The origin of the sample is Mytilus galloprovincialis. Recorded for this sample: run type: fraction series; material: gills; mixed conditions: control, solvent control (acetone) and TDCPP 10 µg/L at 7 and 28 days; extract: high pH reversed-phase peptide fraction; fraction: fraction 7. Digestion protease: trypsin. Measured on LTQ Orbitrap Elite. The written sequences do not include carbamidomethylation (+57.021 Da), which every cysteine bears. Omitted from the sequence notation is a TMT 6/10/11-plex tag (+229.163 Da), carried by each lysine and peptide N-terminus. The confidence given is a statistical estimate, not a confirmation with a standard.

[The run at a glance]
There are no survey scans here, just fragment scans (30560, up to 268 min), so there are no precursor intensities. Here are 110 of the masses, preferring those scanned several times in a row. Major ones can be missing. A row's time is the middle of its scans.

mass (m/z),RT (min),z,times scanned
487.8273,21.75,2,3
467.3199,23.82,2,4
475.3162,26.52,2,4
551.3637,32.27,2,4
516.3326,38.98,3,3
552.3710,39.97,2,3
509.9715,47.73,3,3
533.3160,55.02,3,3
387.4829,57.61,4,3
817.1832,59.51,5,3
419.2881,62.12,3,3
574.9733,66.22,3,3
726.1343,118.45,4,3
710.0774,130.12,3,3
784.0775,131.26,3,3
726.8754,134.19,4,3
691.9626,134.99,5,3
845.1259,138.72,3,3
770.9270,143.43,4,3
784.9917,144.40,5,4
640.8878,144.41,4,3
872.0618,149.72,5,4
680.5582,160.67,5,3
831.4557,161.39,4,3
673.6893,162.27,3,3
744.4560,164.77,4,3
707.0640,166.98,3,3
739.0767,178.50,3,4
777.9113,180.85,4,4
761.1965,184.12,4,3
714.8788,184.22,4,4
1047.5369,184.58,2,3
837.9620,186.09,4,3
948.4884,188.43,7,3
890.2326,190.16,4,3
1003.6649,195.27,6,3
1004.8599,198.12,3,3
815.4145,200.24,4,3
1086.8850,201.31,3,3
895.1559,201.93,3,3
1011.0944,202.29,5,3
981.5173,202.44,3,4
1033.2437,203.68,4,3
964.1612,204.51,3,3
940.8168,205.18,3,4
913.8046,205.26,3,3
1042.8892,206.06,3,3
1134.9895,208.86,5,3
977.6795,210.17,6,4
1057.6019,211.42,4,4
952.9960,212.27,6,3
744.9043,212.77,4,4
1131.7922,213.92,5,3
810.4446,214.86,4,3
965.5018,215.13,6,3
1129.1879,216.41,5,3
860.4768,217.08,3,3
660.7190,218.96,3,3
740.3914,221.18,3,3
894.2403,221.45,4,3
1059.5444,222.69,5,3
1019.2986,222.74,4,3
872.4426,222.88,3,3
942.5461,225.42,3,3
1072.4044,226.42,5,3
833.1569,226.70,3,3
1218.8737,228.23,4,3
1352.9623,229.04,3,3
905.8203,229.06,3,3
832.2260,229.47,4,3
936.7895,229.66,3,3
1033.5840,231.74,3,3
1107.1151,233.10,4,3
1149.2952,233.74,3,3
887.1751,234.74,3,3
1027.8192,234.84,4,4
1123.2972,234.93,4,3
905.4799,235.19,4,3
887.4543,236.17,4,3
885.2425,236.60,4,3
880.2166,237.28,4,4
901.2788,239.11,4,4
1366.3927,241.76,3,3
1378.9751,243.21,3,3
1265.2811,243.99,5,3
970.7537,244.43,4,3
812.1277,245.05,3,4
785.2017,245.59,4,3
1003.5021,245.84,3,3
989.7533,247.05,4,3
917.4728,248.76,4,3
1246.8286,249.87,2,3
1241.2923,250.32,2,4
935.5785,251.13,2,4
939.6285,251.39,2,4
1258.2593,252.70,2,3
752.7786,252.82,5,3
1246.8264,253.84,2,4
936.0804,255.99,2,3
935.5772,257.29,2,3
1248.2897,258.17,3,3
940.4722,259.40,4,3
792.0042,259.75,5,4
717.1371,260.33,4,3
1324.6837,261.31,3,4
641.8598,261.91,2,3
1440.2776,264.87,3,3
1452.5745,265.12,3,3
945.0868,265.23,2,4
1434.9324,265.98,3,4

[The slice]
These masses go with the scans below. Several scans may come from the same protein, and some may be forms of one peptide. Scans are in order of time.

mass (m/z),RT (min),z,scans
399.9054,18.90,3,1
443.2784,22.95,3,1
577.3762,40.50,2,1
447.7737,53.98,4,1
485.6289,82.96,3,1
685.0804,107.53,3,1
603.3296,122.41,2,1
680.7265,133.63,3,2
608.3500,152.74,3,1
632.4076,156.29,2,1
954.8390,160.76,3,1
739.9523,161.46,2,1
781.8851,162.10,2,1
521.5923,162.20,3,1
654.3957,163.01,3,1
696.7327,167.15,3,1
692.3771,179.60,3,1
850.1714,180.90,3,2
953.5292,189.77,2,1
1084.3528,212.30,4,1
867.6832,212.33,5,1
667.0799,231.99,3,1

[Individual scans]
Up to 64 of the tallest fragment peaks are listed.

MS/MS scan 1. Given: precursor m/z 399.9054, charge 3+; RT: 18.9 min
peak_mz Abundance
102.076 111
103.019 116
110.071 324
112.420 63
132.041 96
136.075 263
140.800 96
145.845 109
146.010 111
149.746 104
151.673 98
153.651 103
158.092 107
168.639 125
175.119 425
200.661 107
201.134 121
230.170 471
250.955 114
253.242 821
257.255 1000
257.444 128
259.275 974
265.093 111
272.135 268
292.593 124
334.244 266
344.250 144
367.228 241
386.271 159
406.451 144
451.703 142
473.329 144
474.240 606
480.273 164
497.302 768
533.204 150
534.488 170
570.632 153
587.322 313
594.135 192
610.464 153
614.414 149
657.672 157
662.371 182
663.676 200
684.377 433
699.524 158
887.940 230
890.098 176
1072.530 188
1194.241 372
Suggested sequence: RQPLANNR
Match confidence: secure
Other candidates: none found
From: NADH dehydrogenase (Ubiquinone) 1 alpha subcomplex subunit 10 (MGAL_10B001464, A0A8B6EMD6)
Fragment annotation: 175.119: y1 | 474.240: y4 | 587.322: y5 | 684.377: y6 | 386.271: b1 | 158.092: y1-17 | 272.135: y2-17 | 497.302: b2-17 | 230.170: cleaved tag

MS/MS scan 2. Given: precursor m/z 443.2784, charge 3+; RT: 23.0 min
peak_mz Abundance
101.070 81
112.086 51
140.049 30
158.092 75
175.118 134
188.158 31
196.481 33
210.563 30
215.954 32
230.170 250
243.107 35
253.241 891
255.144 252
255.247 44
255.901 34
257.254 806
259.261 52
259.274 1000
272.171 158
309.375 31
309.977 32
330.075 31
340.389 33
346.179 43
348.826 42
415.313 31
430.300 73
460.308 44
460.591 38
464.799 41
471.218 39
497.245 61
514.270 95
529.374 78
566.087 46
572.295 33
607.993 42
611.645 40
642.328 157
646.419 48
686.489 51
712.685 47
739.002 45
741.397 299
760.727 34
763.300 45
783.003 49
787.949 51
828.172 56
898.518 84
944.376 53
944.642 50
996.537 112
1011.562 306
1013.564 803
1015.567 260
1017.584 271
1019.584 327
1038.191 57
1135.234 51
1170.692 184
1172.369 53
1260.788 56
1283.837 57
Suggested sequence: KVQNQPR
Match confidence: secure
Other candidates: none found
From: Nucleolin (MGAL_10B010794, A0A8B6CDF0)
Fragment annotation: 175.118: y1 | 272.171: y2 | 514.270: y4 | 642.328: y5 | 741.397: y6 | 686.489: b2 | 464.799: b4(2+) | 158.092: y1-17 | 255.144: y2-17 | 497.245: y4-17 | 101.070: imm. Q | 112.086: imm. R-17 | 230.170: cleaved tag

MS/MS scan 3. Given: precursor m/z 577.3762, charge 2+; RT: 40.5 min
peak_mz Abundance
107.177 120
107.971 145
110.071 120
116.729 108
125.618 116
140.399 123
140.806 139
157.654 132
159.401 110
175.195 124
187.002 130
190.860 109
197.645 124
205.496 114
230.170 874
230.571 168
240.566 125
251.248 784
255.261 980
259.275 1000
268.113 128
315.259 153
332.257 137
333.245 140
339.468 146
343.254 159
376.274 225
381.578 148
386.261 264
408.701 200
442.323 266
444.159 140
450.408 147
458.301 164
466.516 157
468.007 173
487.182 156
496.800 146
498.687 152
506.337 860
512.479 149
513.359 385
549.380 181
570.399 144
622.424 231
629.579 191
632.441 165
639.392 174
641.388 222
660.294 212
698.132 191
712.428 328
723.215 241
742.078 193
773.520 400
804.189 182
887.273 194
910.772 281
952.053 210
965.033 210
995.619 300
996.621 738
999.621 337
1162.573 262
Suggested sequence: no reliable match

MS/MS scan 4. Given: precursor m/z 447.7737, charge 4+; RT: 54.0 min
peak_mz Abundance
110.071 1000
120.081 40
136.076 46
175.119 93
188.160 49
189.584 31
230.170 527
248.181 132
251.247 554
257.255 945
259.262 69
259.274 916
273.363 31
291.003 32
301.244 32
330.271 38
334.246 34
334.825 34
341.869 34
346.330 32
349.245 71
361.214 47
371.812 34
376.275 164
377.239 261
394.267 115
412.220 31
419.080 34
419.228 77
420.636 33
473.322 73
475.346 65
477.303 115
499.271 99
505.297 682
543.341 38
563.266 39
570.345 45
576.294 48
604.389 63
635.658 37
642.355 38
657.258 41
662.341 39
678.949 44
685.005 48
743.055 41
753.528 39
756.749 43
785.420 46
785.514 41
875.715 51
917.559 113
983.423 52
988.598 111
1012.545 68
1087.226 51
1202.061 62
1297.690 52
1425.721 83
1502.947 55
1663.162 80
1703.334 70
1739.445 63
Suggested sequence: FQHANKEVK
Match confidence: probable
Other candidates: none found
From: Nucleolin (MGAL_10B010794, A0A8B6CDF0)
Fragment annotation: 376.275: y1 | 475.346: y2 | 604.389: y3 | 377.239: b1 | 505.297: b2 | 642.355: b3 | 349.245: a1 | 477.303: a2 | 543.341: internal-ANK | 110.071: imm. H | 120.081: imm. F | 230.170: cleaved tag

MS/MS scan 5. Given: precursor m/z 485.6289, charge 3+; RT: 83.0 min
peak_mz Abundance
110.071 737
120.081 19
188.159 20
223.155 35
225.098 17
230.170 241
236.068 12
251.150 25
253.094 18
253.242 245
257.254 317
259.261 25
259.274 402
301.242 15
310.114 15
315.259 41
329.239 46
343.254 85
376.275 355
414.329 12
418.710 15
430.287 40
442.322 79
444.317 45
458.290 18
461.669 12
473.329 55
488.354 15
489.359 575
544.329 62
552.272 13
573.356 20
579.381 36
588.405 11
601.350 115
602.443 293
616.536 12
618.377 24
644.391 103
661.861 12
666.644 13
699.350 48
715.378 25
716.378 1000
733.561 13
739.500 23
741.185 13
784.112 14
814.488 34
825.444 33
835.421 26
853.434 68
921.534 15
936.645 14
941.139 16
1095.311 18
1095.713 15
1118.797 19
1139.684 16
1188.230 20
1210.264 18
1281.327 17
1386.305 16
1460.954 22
Suggested sequence: LSNGDHLIK
Match confidence: secure
Other candidates: none found
From: DJ-1/PfpI domain-containing protein (MGAL_10B009790, A0A8B6DHR2)
Fragment annotation: 376.275: y1 | 489.359: y2 | 602.443: y3 | 739.500: y4 | 343.254: b1 | 430.287: b2 | 544.329: b3 | 601.350: b4 | 716.378: b5 | 853.434: b6 | 699.350: b5-17 | 835.421: b6-18 | 418.710: b6-17(2+) | 315.259: a1 | 573.356: a4 | 825.444: a6 | 223.155: internal-HL-28 | 225.098: internal-DH-28 | 251.150: internal-HL | 253.094: internal-DH | 310.114: internal-GDH | 110.071: imm. H | 230.170: cleaved tag

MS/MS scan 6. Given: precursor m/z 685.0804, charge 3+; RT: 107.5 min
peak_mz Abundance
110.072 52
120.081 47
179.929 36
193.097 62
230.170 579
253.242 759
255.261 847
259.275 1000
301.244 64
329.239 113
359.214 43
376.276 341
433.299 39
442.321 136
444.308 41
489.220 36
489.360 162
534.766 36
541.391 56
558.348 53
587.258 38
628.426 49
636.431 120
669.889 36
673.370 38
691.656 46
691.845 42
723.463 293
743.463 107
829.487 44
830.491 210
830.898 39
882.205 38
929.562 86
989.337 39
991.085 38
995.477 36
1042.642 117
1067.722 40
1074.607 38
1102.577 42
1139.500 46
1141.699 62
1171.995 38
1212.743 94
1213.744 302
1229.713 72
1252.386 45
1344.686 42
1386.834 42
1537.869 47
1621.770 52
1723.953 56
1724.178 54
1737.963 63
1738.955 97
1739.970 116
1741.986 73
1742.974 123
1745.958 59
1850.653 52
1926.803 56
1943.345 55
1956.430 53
Suggested sequence: EKLTANNTSFLK
Match confidence: secure
Other candidates: none found
From: Fas-associated protein with death domain (W5XUA9)
Fragment annotation: 376.276: y1 | 489.360: y2 | 636.431: y3 | 723.463: y4 | 359.214: b1 | 558.348: b6(2+) | 1229.713: b7 | 830.491: b11-18(2+) | 120.081: imm. F | 230.170: cleaved tag
Another precursor seems to contribute: VLVSGPGVGK, 2+, precursor 685.94. Ions: 433.299: y2 | 442.321: b2 | 541.391: b3 | 628.426: b4 | 743.463: y6 | 929.562: y8 | 1042.642: y9

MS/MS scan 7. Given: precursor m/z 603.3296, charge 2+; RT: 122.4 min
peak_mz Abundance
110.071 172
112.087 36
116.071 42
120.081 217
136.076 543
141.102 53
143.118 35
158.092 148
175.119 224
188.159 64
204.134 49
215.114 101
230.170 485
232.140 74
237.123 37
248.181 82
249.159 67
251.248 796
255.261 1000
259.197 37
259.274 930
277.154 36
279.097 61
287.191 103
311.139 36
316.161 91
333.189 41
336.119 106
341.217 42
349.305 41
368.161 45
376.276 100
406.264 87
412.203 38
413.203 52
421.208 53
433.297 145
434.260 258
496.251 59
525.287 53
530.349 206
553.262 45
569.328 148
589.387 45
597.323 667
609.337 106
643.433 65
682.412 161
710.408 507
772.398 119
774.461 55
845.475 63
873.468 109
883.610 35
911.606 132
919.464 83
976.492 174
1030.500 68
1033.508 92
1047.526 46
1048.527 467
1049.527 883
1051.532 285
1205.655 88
Suggested sequence: GFYLYTGR
Match confidence: secure
Other candidates: none found
From: Tryptophan--tRNA ligase, cytoplasmic (MGAL_10B021588, A0A8B6CDT5)
Fragment annotation: 175.119: y1 | 232.140: y2 | 333.189: y3 | 496.251: y4 | 609.337: y5 | 772.398: y6 | 919.464: y7 | 287.191: b1 | 434.260: b2 | 597.323: b3 | 710.408: b4 | 873.468: b5 | 158.092: y1-17 | 215.114: y2-17 | 316.161: y3-17 | 259.197: a1 | 406.264: a2 | 569.328: a3 | 682.412: a4 | 845.475: a5 | 1205.655: precursor | 112.087: imm. R-17 | 120.081: imm. F | 136.076: imm. Y | 230.170: cleaved tag

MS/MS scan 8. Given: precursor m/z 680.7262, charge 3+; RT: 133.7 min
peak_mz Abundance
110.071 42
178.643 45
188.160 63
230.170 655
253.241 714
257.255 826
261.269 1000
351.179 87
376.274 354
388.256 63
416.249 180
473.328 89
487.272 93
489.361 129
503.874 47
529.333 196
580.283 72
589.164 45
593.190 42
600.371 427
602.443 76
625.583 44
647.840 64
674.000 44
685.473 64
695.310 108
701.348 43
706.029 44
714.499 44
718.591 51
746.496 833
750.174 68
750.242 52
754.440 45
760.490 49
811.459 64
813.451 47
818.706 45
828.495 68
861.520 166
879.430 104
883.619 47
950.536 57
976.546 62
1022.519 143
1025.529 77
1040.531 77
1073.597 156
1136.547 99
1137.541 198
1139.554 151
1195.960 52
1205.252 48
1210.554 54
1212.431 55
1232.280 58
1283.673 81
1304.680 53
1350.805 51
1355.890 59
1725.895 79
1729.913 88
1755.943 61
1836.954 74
Suggested sequence: no reliable match

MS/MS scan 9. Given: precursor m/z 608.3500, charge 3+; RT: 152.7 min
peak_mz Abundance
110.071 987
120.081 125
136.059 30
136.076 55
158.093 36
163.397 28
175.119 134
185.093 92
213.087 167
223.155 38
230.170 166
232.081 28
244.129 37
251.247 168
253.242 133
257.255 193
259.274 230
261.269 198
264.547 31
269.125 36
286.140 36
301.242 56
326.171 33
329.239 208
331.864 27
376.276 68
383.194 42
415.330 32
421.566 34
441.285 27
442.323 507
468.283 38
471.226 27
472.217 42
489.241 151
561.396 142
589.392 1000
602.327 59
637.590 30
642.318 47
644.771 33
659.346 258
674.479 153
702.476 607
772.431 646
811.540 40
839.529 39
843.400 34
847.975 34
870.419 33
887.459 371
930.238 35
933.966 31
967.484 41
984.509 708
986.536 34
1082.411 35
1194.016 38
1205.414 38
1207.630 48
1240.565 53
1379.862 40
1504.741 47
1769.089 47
Suggested sequence: VLFLHPDLGIGGAER
Match confidence: secure
Other candidates: none found
From: Alpha-1,3/1,6-mannosyltransferase ALG2 (MGAL_10B026528, A0A8B6GGJ6)
Fragment annotation: 175.119: y1 | 489.241: y5 | 602.327: y6 | 659.346: y7 | 772.431: y8 | 887.459: y9 | 984.509: y10 | 329.239: b1 | 442.323: b2 | 589.392: b3 | 702.476: b4 | 839.529: b5 | 158.093: y1-17 | 471.226: y5-18 | 472.217: y5-17 | 642.318: y7-17 | 967.484: y10-17 | 301.242: a1 | 561.396: a3 | 674.479: a4 | 811.540: a5 | 185.093: internal-PD-28 | 213.087: internal-PD | 286.140: internal-DLG | 326.171: internal-PDL | 383.194: internal-PDLG | 110.071: imm. H | 120.081: imm. F | 230.170: cleaved tag

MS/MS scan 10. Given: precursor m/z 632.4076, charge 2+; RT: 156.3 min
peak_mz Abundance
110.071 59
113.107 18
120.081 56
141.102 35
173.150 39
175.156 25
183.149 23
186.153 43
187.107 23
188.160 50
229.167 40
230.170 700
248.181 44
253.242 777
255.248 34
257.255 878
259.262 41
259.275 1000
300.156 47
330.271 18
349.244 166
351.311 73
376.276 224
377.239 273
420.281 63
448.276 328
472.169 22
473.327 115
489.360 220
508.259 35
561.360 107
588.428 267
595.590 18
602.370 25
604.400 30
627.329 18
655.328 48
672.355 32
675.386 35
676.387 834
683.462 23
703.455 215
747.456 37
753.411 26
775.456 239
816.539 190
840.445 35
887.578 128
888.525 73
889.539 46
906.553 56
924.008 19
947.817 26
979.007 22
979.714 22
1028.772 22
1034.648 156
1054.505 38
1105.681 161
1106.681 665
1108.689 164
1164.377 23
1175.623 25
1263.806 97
Suggested sequence: FAIDVLK
Match confidence: secure
Other candidates: none found
From: Nucleolin (MGAL_10B010794, A0A8B6CDF0)
Fragment annotation: 376.276: y1 | 489.360: y2 | 588.428: y3 | 703.455: y4 | 816.539: y5 | 887.578: y6 | 377.239: b1 | 448.276: b2 | 561.360: b3 | 676.387: b4 | 775.456: b5 | 349.244: a1 | 420.281: a2 | 747.456: a5 | 1263.806: precursor | 300.156: internal-AID | 120.081: imm. F | 230.170: cleaved tag

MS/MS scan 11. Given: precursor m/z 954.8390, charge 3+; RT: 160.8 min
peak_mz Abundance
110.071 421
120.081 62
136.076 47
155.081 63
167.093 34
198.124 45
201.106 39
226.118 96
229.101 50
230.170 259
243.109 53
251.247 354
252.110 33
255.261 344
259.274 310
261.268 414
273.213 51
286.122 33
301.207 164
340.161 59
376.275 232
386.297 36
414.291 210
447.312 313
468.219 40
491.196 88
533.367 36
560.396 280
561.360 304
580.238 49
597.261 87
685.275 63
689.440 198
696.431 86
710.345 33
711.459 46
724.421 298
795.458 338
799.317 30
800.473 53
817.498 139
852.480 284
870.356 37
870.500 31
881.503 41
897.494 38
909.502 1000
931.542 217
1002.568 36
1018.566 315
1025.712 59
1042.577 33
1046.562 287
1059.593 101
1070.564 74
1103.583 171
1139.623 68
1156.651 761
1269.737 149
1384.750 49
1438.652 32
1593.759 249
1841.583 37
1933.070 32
Suggested sequence: AIFYAGGHGPMFDLPQNQEIAK
Match confidence: secure
Other candidates: none found
From: DJ-1/PfpI domain-containing protein (MGAL_10B009790, A0A8B6DHR2)
Fragment annotation: 376.275: y1 | 447.312: y2 | 560.396: y3 | 689.440: y4 | 817.498: y5 | 931.542: y6 | 1059.593: y7 | 1156.651: y8 | 1269.737: y9 | 1384.750: y10 | 301.207: b1 | 414.291: b2 | 561.360: b3 | 724.421: b4 | 795.458: b5 | 852.480: b6 | 909.502: b7 | 1046.562: b8 | 1103.583: b9 | 1593.759: b13 | 800.473: y5-17 | 1042.577: y7-17 | 1139.623: y8-17 | 273.213: a1 | 386.297: a2 | 533.367: a3 | 696.431: a4 | 881.503: a7 | 1018.566: a8 | 155.081: internal-GP | 198.124: internal-PQ-28 | 201.106: internal-PM-28 | 226.118: internal-PQ | 229.101: internal-PM | 243.109: internal-QN | 252.110: internal-GGH | 286.122: internal-GPM | 340.161: internal-PQN | 468.219: internal-PQNQ | 491.196: internal-PMFD | 597.261: internal-PQNQE | 710.345: internal-PQNQEI | 110.071: imm. H | 120.081: imm. F | 136.076: imm. Y | 230.170: cleaved tag

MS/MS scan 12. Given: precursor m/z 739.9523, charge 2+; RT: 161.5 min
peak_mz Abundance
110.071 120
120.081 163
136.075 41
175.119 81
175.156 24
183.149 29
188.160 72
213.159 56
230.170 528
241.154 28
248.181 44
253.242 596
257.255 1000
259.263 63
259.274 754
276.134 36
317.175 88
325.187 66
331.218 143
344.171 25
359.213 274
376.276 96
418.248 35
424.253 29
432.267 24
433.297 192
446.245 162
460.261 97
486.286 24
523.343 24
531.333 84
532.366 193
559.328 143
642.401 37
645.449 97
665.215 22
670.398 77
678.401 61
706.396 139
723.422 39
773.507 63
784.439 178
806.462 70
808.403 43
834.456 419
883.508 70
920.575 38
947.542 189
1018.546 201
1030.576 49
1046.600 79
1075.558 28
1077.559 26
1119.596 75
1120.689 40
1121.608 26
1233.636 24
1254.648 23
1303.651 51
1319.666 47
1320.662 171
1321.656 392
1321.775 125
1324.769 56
Suggested sequence: ESLFQIVGK
Match confidence: secure
Other candidates: none found
From: Peptidase S54 rhomboid domain-containing protein (MGAL_10B089601, A0A8B6CKT6)
Fragment annotation: 376.276: y1 | 433.297: y2 | 532.366: y3 | 645.449: y4 | 773.507: y5 | 920.575: y6 | 1120.689: y8 | 359.213: b1 | 446.245: b2 | 559.328: b3 | 706.396: b4 | 834.456: b5 | 947.542: b6 | 1046.600: b7 | 331.218: a1 | 418.248: a2 | 531.333: a3 | 678.401: a4 | 806.462: a5 | 120.081: imm. F | 230.170: cleaved tag

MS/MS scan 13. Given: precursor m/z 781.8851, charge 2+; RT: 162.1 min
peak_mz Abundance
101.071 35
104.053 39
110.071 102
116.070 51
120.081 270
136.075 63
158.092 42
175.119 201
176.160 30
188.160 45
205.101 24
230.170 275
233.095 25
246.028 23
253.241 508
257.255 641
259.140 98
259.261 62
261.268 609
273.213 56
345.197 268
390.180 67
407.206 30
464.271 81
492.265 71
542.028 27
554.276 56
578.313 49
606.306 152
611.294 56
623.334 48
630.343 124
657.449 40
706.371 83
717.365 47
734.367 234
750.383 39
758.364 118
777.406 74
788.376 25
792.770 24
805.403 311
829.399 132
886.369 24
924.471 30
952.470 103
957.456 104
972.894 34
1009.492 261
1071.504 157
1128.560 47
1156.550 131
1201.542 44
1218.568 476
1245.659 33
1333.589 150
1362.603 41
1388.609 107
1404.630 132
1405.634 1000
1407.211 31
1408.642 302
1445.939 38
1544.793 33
Suggested sequence: DFNQAFGFMTR
Match confidence: secure
Other candidates: none found
From: 4a-hydroxytetrahydrobiopterin dehydratase (MGAL_10B048599, A0A8B6FVC2)
Fragment annotation: 175.119: y1 | 407.206: y3 | 554.276: y4 | 611.294: y5 | 758.364: y6 | 829.399: y7 | 957.456: y8 | 1071.504: y9 | 1218.568: y10 | 345.197: b1 | 492.265: b2 | 606.306: b3 | 734.367: b4 | 805.403: b5 | 952.470: b6 | 1009.492: b7 | 1156.550: b8 | 158.092: y1-17 | 259.140: y2-17 | 390.180: y3-17 | 1201.542: y10-17 | 788.376: b5-17 | 464.271: a2 | 578.313: a3 | 706.371: a4 | 777.406: a5 | 924.471: a6 | 1128.560: a8 | 205.101: internal-MT-28 | 233.095: internal-MT | 101.071: imm. Q | 104.053: imm. M | 120.081: imm. F | 230.170: cleaved tag

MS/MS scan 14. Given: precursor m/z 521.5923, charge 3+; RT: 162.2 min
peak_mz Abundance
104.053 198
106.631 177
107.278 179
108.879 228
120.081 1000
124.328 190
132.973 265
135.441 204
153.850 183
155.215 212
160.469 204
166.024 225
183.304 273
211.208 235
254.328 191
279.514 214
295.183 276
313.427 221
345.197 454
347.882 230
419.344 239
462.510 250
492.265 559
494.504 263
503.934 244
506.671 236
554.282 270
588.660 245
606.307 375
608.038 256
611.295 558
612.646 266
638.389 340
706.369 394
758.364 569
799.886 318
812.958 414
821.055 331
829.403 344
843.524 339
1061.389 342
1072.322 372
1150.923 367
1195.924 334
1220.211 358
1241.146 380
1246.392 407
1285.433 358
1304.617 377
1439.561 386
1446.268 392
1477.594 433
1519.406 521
The same neutral mass as scan 13, in a different charge state and at about the same time. Shared peaks include that scan's b1, b2, b3, y5, y6 and y7.
Suggested sequence: DFNQAFGFMTR
Match confidence: secure
Other candidates: none found
From: 4a-hydroxytetrahydrobiopterin dehydratase (MGAL_10B048599, A0A8B6FVC2)
Fragment annotation: 611.295: y5 | 758.364: y6 | 829.403: y7 | 345.197: b1 | 492.265: b2 | 606.307: b3 | 104.053: imm. M | 120.081: imm. F

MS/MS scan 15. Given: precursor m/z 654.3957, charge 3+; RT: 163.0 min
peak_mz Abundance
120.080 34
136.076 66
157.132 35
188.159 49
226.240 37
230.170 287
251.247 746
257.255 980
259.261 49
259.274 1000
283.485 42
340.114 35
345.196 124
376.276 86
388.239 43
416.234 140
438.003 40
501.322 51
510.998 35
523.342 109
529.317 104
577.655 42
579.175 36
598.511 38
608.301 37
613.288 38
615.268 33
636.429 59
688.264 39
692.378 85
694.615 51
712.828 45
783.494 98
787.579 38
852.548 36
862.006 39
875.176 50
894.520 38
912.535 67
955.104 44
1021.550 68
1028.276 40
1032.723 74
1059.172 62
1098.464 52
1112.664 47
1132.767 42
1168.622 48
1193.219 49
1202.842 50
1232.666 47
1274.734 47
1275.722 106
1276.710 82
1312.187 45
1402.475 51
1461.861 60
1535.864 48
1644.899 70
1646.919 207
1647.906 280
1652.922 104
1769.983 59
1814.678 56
Suggested sequence: DAIYKEFLFK
Match confidence: secure
Other candidates: none found
From: 4a-hydroxytetrahydrobiopterin dehydratase (MGAL_10B048599, A0A8B6FVC2)
Fragment annotation: 376.276: y1 | 523.342: y2 | 636.429: y3 | 783.494: y4 | 912.535: y5 | 345.196: b1 | 416.234: b2 | 529.317: b3 | 692.378: b4 | 894.520: y5-18 | 388.239: a2 | 501.322: a3 | 120.080: imm. F | 136.076: imm. Y | 230.170: cleaved tag

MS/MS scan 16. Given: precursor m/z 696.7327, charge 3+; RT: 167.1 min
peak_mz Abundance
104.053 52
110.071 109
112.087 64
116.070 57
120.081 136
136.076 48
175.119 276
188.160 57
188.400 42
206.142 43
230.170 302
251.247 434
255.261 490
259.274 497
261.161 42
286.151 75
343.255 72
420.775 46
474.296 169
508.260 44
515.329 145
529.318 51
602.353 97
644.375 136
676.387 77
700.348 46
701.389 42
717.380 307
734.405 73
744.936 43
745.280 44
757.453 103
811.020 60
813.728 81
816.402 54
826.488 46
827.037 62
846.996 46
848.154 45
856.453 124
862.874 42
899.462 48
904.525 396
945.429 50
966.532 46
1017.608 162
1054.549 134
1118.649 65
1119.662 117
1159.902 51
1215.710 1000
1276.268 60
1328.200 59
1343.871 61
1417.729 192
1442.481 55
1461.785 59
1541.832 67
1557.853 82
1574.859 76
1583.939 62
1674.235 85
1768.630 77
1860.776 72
Suggested sequence: IMQDRPTLFLEVIQR
Match confidence: secure
Other candidates: none found
From: 4-hydroxyphenylpyruvate dioxygenase (MGAL_10B086676, A0A8B6BF89)
Fragment annotation: 175.119: y1 | 515.329: y4 | 644.375: y5 | 757.453: y6 | 904.525: y7 | 1017.608: y8 | 1118.649: y9 | 1215.710: y10 | 343.255: b1 | 474.296: b2 | 602.353: b3 | 717.380: b4 | 286.151: y2-17 | 700.348: b4-17 | 856.453: b5-17 | 1054.549: b7-17 | 261.161: internal-LF | 701.389: internal-PTLFLE | 104.053: imm. M | 112.087: imm. R-17 | 120.081: imm. F | 230.170: cleaved tag

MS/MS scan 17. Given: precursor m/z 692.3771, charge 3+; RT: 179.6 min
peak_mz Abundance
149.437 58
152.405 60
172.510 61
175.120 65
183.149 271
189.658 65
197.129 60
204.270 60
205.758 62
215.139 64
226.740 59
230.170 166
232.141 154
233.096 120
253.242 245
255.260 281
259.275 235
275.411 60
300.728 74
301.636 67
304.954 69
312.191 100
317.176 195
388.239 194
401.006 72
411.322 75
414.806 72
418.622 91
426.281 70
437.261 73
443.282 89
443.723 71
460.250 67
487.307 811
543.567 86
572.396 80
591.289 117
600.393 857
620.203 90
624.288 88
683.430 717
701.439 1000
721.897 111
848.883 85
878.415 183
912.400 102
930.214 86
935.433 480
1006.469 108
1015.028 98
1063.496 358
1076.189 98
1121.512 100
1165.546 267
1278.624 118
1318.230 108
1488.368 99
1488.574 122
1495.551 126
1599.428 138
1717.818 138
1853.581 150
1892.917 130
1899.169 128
Suggested sequence: GTVLTPLTGAGWTMVEGR
Match confidence: secure
Other candidates: none found
From: 4a-hydroxytetrahydrobiopterin dehydratase (MGAL_10B048599, A0A8B6FVC2)
Fragment annotation: 175.120: y1 | 232.141: y2 | 460.250: y4 | 591.289: y5 | 878.415: y7 | 935.433: y8 | 1006.469: y9 | 1063.496: y10 | 388.239: b2 | 487.307: b3 | 600.393: b4 | 701.439: b5 | 683.430: b5-18 | 572.396: a4 | 197.129: internal-LT-18 | 215.139: internal-LT | 233.096: internal-TM | 312.191: internal-LTP | 230.170: cleaved tag

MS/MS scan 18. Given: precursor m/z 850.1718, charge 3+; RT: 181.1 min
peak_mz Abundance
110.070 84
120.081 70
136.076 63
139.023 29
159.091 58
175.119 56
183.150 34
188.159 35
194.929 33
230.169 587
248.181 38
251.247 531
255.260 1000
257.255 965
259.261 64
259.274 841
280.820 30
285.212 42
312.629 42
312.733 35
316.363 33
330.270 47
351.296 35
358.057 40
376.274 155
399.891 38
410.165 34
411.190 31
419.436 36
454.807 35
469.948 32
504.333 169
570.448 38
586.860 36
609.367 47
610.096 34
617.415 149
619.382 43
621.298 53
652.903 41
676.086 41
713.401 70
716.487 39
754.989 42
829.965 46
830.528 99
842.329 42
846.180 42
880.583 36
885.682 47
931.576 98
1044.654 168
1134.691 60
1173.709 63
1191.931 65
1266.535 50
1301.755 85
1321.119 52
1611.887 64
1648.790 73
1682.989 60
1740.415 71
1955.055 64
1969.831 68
Suggested sequence: M(ox)LTGELKQELTNVLQK
Match confidence: probable
Other candidates: none found
From: Tryptophan--tRNA ligase, cytoplasmic (MGAL_10B021588, A0A8B6CDT5)
Fragment annotation: 376.274: y1 | 504.333: y2 | 617.415: y3 | 716.487: y4 | 830.528: y5 | 931.576: y6 | 1044.654: y7 | 1173.709: y8 | 1301.755: y9 | 713.401: b5-64 | 230.169: cleaved tag

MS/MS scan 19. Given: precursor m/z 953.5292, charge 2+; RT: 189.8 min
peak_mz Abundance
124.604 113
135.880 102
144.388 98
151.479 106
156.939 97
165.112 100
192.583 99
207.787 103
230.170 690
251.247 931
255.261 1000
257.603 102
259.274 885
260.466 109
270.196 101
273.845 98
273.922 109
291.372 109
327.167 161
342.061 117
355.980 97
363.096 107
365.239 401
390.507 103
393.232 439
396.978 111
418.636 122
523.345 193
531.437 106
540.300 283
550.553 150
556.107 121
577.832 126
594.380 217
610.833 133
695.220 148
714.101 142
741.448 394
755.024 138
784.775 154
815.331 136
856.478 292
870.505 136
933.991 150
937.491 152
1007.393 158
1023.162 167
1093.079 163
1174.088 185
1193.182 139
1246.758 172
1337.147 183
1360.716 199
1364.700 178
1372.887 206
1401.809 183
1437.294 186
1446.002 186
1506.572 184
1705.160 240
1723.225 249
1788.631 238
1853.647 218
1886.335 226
Suggested sequence: no peptide assigned

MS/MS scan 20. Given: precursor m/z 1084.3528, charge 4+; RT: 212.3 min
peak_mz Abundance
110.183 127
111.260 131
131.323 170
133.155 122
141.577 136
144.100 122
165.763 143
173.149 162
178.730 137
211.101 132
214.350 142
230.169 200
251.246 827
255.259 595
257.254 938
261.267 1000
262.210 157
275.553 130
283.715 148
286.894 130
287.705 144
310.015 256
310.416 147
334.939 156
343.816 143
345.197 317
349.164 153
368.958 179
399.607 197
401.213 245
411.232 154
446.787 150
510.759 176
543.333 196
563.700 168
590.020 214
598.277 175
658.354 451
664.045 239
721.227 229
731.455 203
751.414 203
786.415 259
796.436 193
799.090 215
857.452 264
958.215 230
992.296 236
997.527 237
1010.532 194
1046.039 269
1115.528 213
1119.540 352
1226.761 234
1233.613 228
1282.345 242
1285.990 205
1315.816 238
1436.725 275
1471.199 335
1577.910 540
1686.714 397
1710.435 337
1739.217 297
Suggested sequence: DVVDQAFDALDKDHSGKLDFDEFLIALRPK
Match confidence: probable
Other candidates: none found
From: EF-hand domain-containing protein (AM593_08310, A0A3R5Q145)
Fragment annotation: 1315.816: y9 | 1577.910: y11 | 345.197: b1 | 543.333: b3 | 658.354: b4 | 786.415: b5 | 857.452: b6 | 1119.540: b8 | 230.169: cleaved tag

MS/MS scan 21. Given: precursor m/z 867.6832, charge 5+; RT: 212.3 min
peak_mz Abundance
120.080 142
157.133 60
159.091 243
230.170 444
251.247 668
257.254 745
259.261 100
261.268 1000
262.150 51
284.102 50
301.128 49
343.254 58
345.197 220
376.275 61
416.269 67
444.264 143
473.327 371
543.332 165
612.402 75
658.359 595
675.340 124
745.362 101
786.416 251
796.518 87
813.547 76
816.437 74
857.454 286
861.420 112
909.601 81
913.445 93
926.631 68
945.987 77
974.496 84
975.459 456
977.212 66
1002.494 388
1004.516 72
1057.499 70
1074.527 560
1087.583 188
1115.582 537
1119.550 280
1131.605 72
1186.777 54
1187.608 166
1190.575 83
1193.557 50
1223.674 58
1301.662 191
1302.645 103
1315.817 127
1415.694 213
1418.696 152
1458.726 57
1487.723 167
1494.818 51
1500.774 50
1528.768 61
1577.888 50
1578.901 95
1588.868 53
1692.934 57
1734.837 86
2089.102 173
Same neutral mass as scan 20, in a different charge state and at about the same time. Recurring here: that scan's b1, b3, b4, b5, b6, b8 and y9.
Suggested sequence: DVVDQAFDALDKDHSGKLDFDEFLIALRPK
Match confidence: secure
Other candidates: none found
From: EF-hand domain-containing protein (AM593_08310, A0A3R5Q145)
Fragment annotation: 376.275: y1 | 473.327: y2 | 813.547: y5 | 926.631: y6 | 1186.777: y8 | 1315.817: y9 | 1692.934: y12 | 345.197: b1 | 444.264: b2 | 543.332: b3 | 658.359: b4 | 786.416: b5 | 857.454: b6 | 1004.516: b7 | 1119.550: b8 | 1190.575: b9 | 1418.696: b11 | 945.987: b13(2+) | 612.402: y3-17 | 796.518: y5-17 | 909.601: y6-17 | 416.269: a2 | 120.080: imm. F | 230.170: cleaved tag

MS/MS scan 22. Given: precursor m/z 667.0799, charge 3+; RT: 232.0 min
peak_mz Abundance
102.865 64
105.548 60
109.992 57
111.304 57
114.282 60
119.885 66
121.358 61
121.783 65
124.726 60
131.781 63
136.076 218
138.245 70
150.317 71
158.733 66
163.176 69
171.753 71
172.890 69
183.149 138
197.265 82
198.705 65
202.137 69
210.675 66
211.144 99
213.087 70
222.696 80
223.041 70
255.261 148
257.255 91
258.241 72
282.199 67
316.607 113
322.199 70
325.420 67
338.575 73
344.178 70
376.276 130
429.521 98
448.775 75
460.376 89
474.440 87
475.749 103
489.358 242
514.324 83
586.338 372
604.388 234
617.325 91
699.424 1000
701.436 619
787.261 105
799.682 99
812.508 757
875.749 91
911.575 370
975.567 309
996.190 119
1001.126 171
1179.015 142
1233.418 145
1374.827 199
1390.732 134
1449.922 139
Suggested sequence: LDQLIYIPLPDLK
Match confidence: secure
Other candidates: none found
From: Transitional endoplasmic reticulum ATPase (MGAL_10B073396, A0A8B6DJV9)
Fragment annotation: 376.276: y1 | 489.358: y2 | 604.388: y3 | 701.436: y4 | 911.575: y6 | 586.338: b3 | 699.424: b4 | 812.508: b5 | 975.567: b6 | 183.149: internal-IP-28 | 211.144: internal-IP | 213.087: internal-PD | 136.076: imm. Y

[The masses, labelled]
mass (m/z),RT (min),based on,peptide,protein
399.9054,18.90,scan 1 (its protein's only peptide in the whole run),RQPLANNR,NADH dehydrogenase (Ubiquinone) 1 alpha subcomplex subunit 10 (A0A8B6EMD6) (rests on one peptide)
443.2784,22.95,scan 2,KVQNQPR,Nucleolin (A0A8B6CDF0)
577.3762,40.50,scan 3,unknown,-
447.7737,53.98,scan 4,FQHANKEVK,Nucleolin (A0A8B6CDF0)
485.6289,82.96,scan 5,LSNGDHLIK,DJ-1/PfpI domain-containing protein (A0A8B6DHR2)
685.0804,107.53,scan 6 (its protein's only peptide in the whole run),EKLTANNTSFLK,Fas-associated protein with death domain (W5XUA9) (rests on one peptide)
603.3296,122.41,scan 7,GFYLYTGR,"Tryptophan--tRNA ligase, cytoplasmic (A0A8B6CDT5)"
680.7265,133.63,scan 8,unknown,-
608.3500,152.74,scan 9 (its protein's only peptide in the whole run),VLFLHPDLGIGGAER,"Alpha-1,3/1,6-mannosyltransferase ALG2 (A0A8B6GGJ6) (rests on one peptide)"
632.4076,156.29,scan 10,FAIDVLK,Nucleolin (A0A8B6CDF0)
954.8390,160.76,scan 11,AIFYAGGHGPMFDLPQNQEIAK,DJ-1/PfpI domain-containing protein (A0A8B6DHR2)
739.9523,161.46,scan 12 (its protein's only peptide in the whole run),ESLFQIVGK,Peptidase S54 rhomboid domain-containing protein (A0A8B6CKT6) (rests on one peptide)
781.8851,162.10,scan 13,DFNQAFGFMTR,4a-hydroxytetrahydrobiopterin dehydratase (A0A8B6FVC2)
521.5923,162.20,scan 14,DFNQAFGFMTR,4a-hydroxytetrahydrobiopterin dehydratase (A0A8B6FVC2)
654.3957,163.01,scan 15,DAIYKEFLFK,4a-hydroxytetrahydrobiopterin dehydratase (A0A8B6FVC2)
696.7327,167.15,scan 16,IMQDRPTLFLEVIQR,4-hydroxyphenylpyruvate dioxygenase (A0A8B6BF89)
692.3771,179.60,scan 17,GTVLTPLTGAGWTMVEGR,4a-hydroxytetrahydrobiopterin dehydratase (A0A8B6FVC2)
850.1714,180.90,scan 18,M(ox)LTGELKQELTNVLQK,"Tryptophan--tRNA ligase, cytoplasmic (A0A8B6CDT5)"
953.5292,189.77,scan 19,unknown,-
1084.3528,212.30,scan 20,DVVDQAFDALDKDHSGKLDFDEFLIALRPK,EF-hand domain-containing protein (A0A3R5Q145)
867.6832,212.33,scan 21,DVVDQAFDALDKDHSGKLDFDEFLIALRPK,EF-hand domain-containing protein (A0A3R5Q145)
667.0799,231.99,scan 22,LDQLIYIPLPDLK,Transitional endoplasmic reticulum ATPase (A0A8B6DJV9)

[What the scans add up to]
- Scans 2, 4 and 10: 3 peptides of Nucleolin (MGAL_10B010794, A0A8B6CDF0). These scans cover residues 130-136, 141-149 and 287-293 of its 837 residues.
- Scans 5 and 11: 2 peptides of DJ-1/PfpI domain-containing protein (MGAL_10B009790, A0A8B6DHR2). These scans cover residues 116-137 and 164-172 of its 244 residues.
- Scans 7 and 18: 2 peptides of Tryptophan--tRNA ligase, cytoplasmic (MGAL_10B021588, A0A8B6CDT5). These scans cover residues 96-103 and 366-381 of its 411 residues.
- Scans 13, 14, 15 and 17: 3 peptides of 4a-hydroxytetrahydrobiopterin dehydratase (MGAL_10B048599, A0A8B6FVC2). These scans cover residues 556-594 of its 647 residues.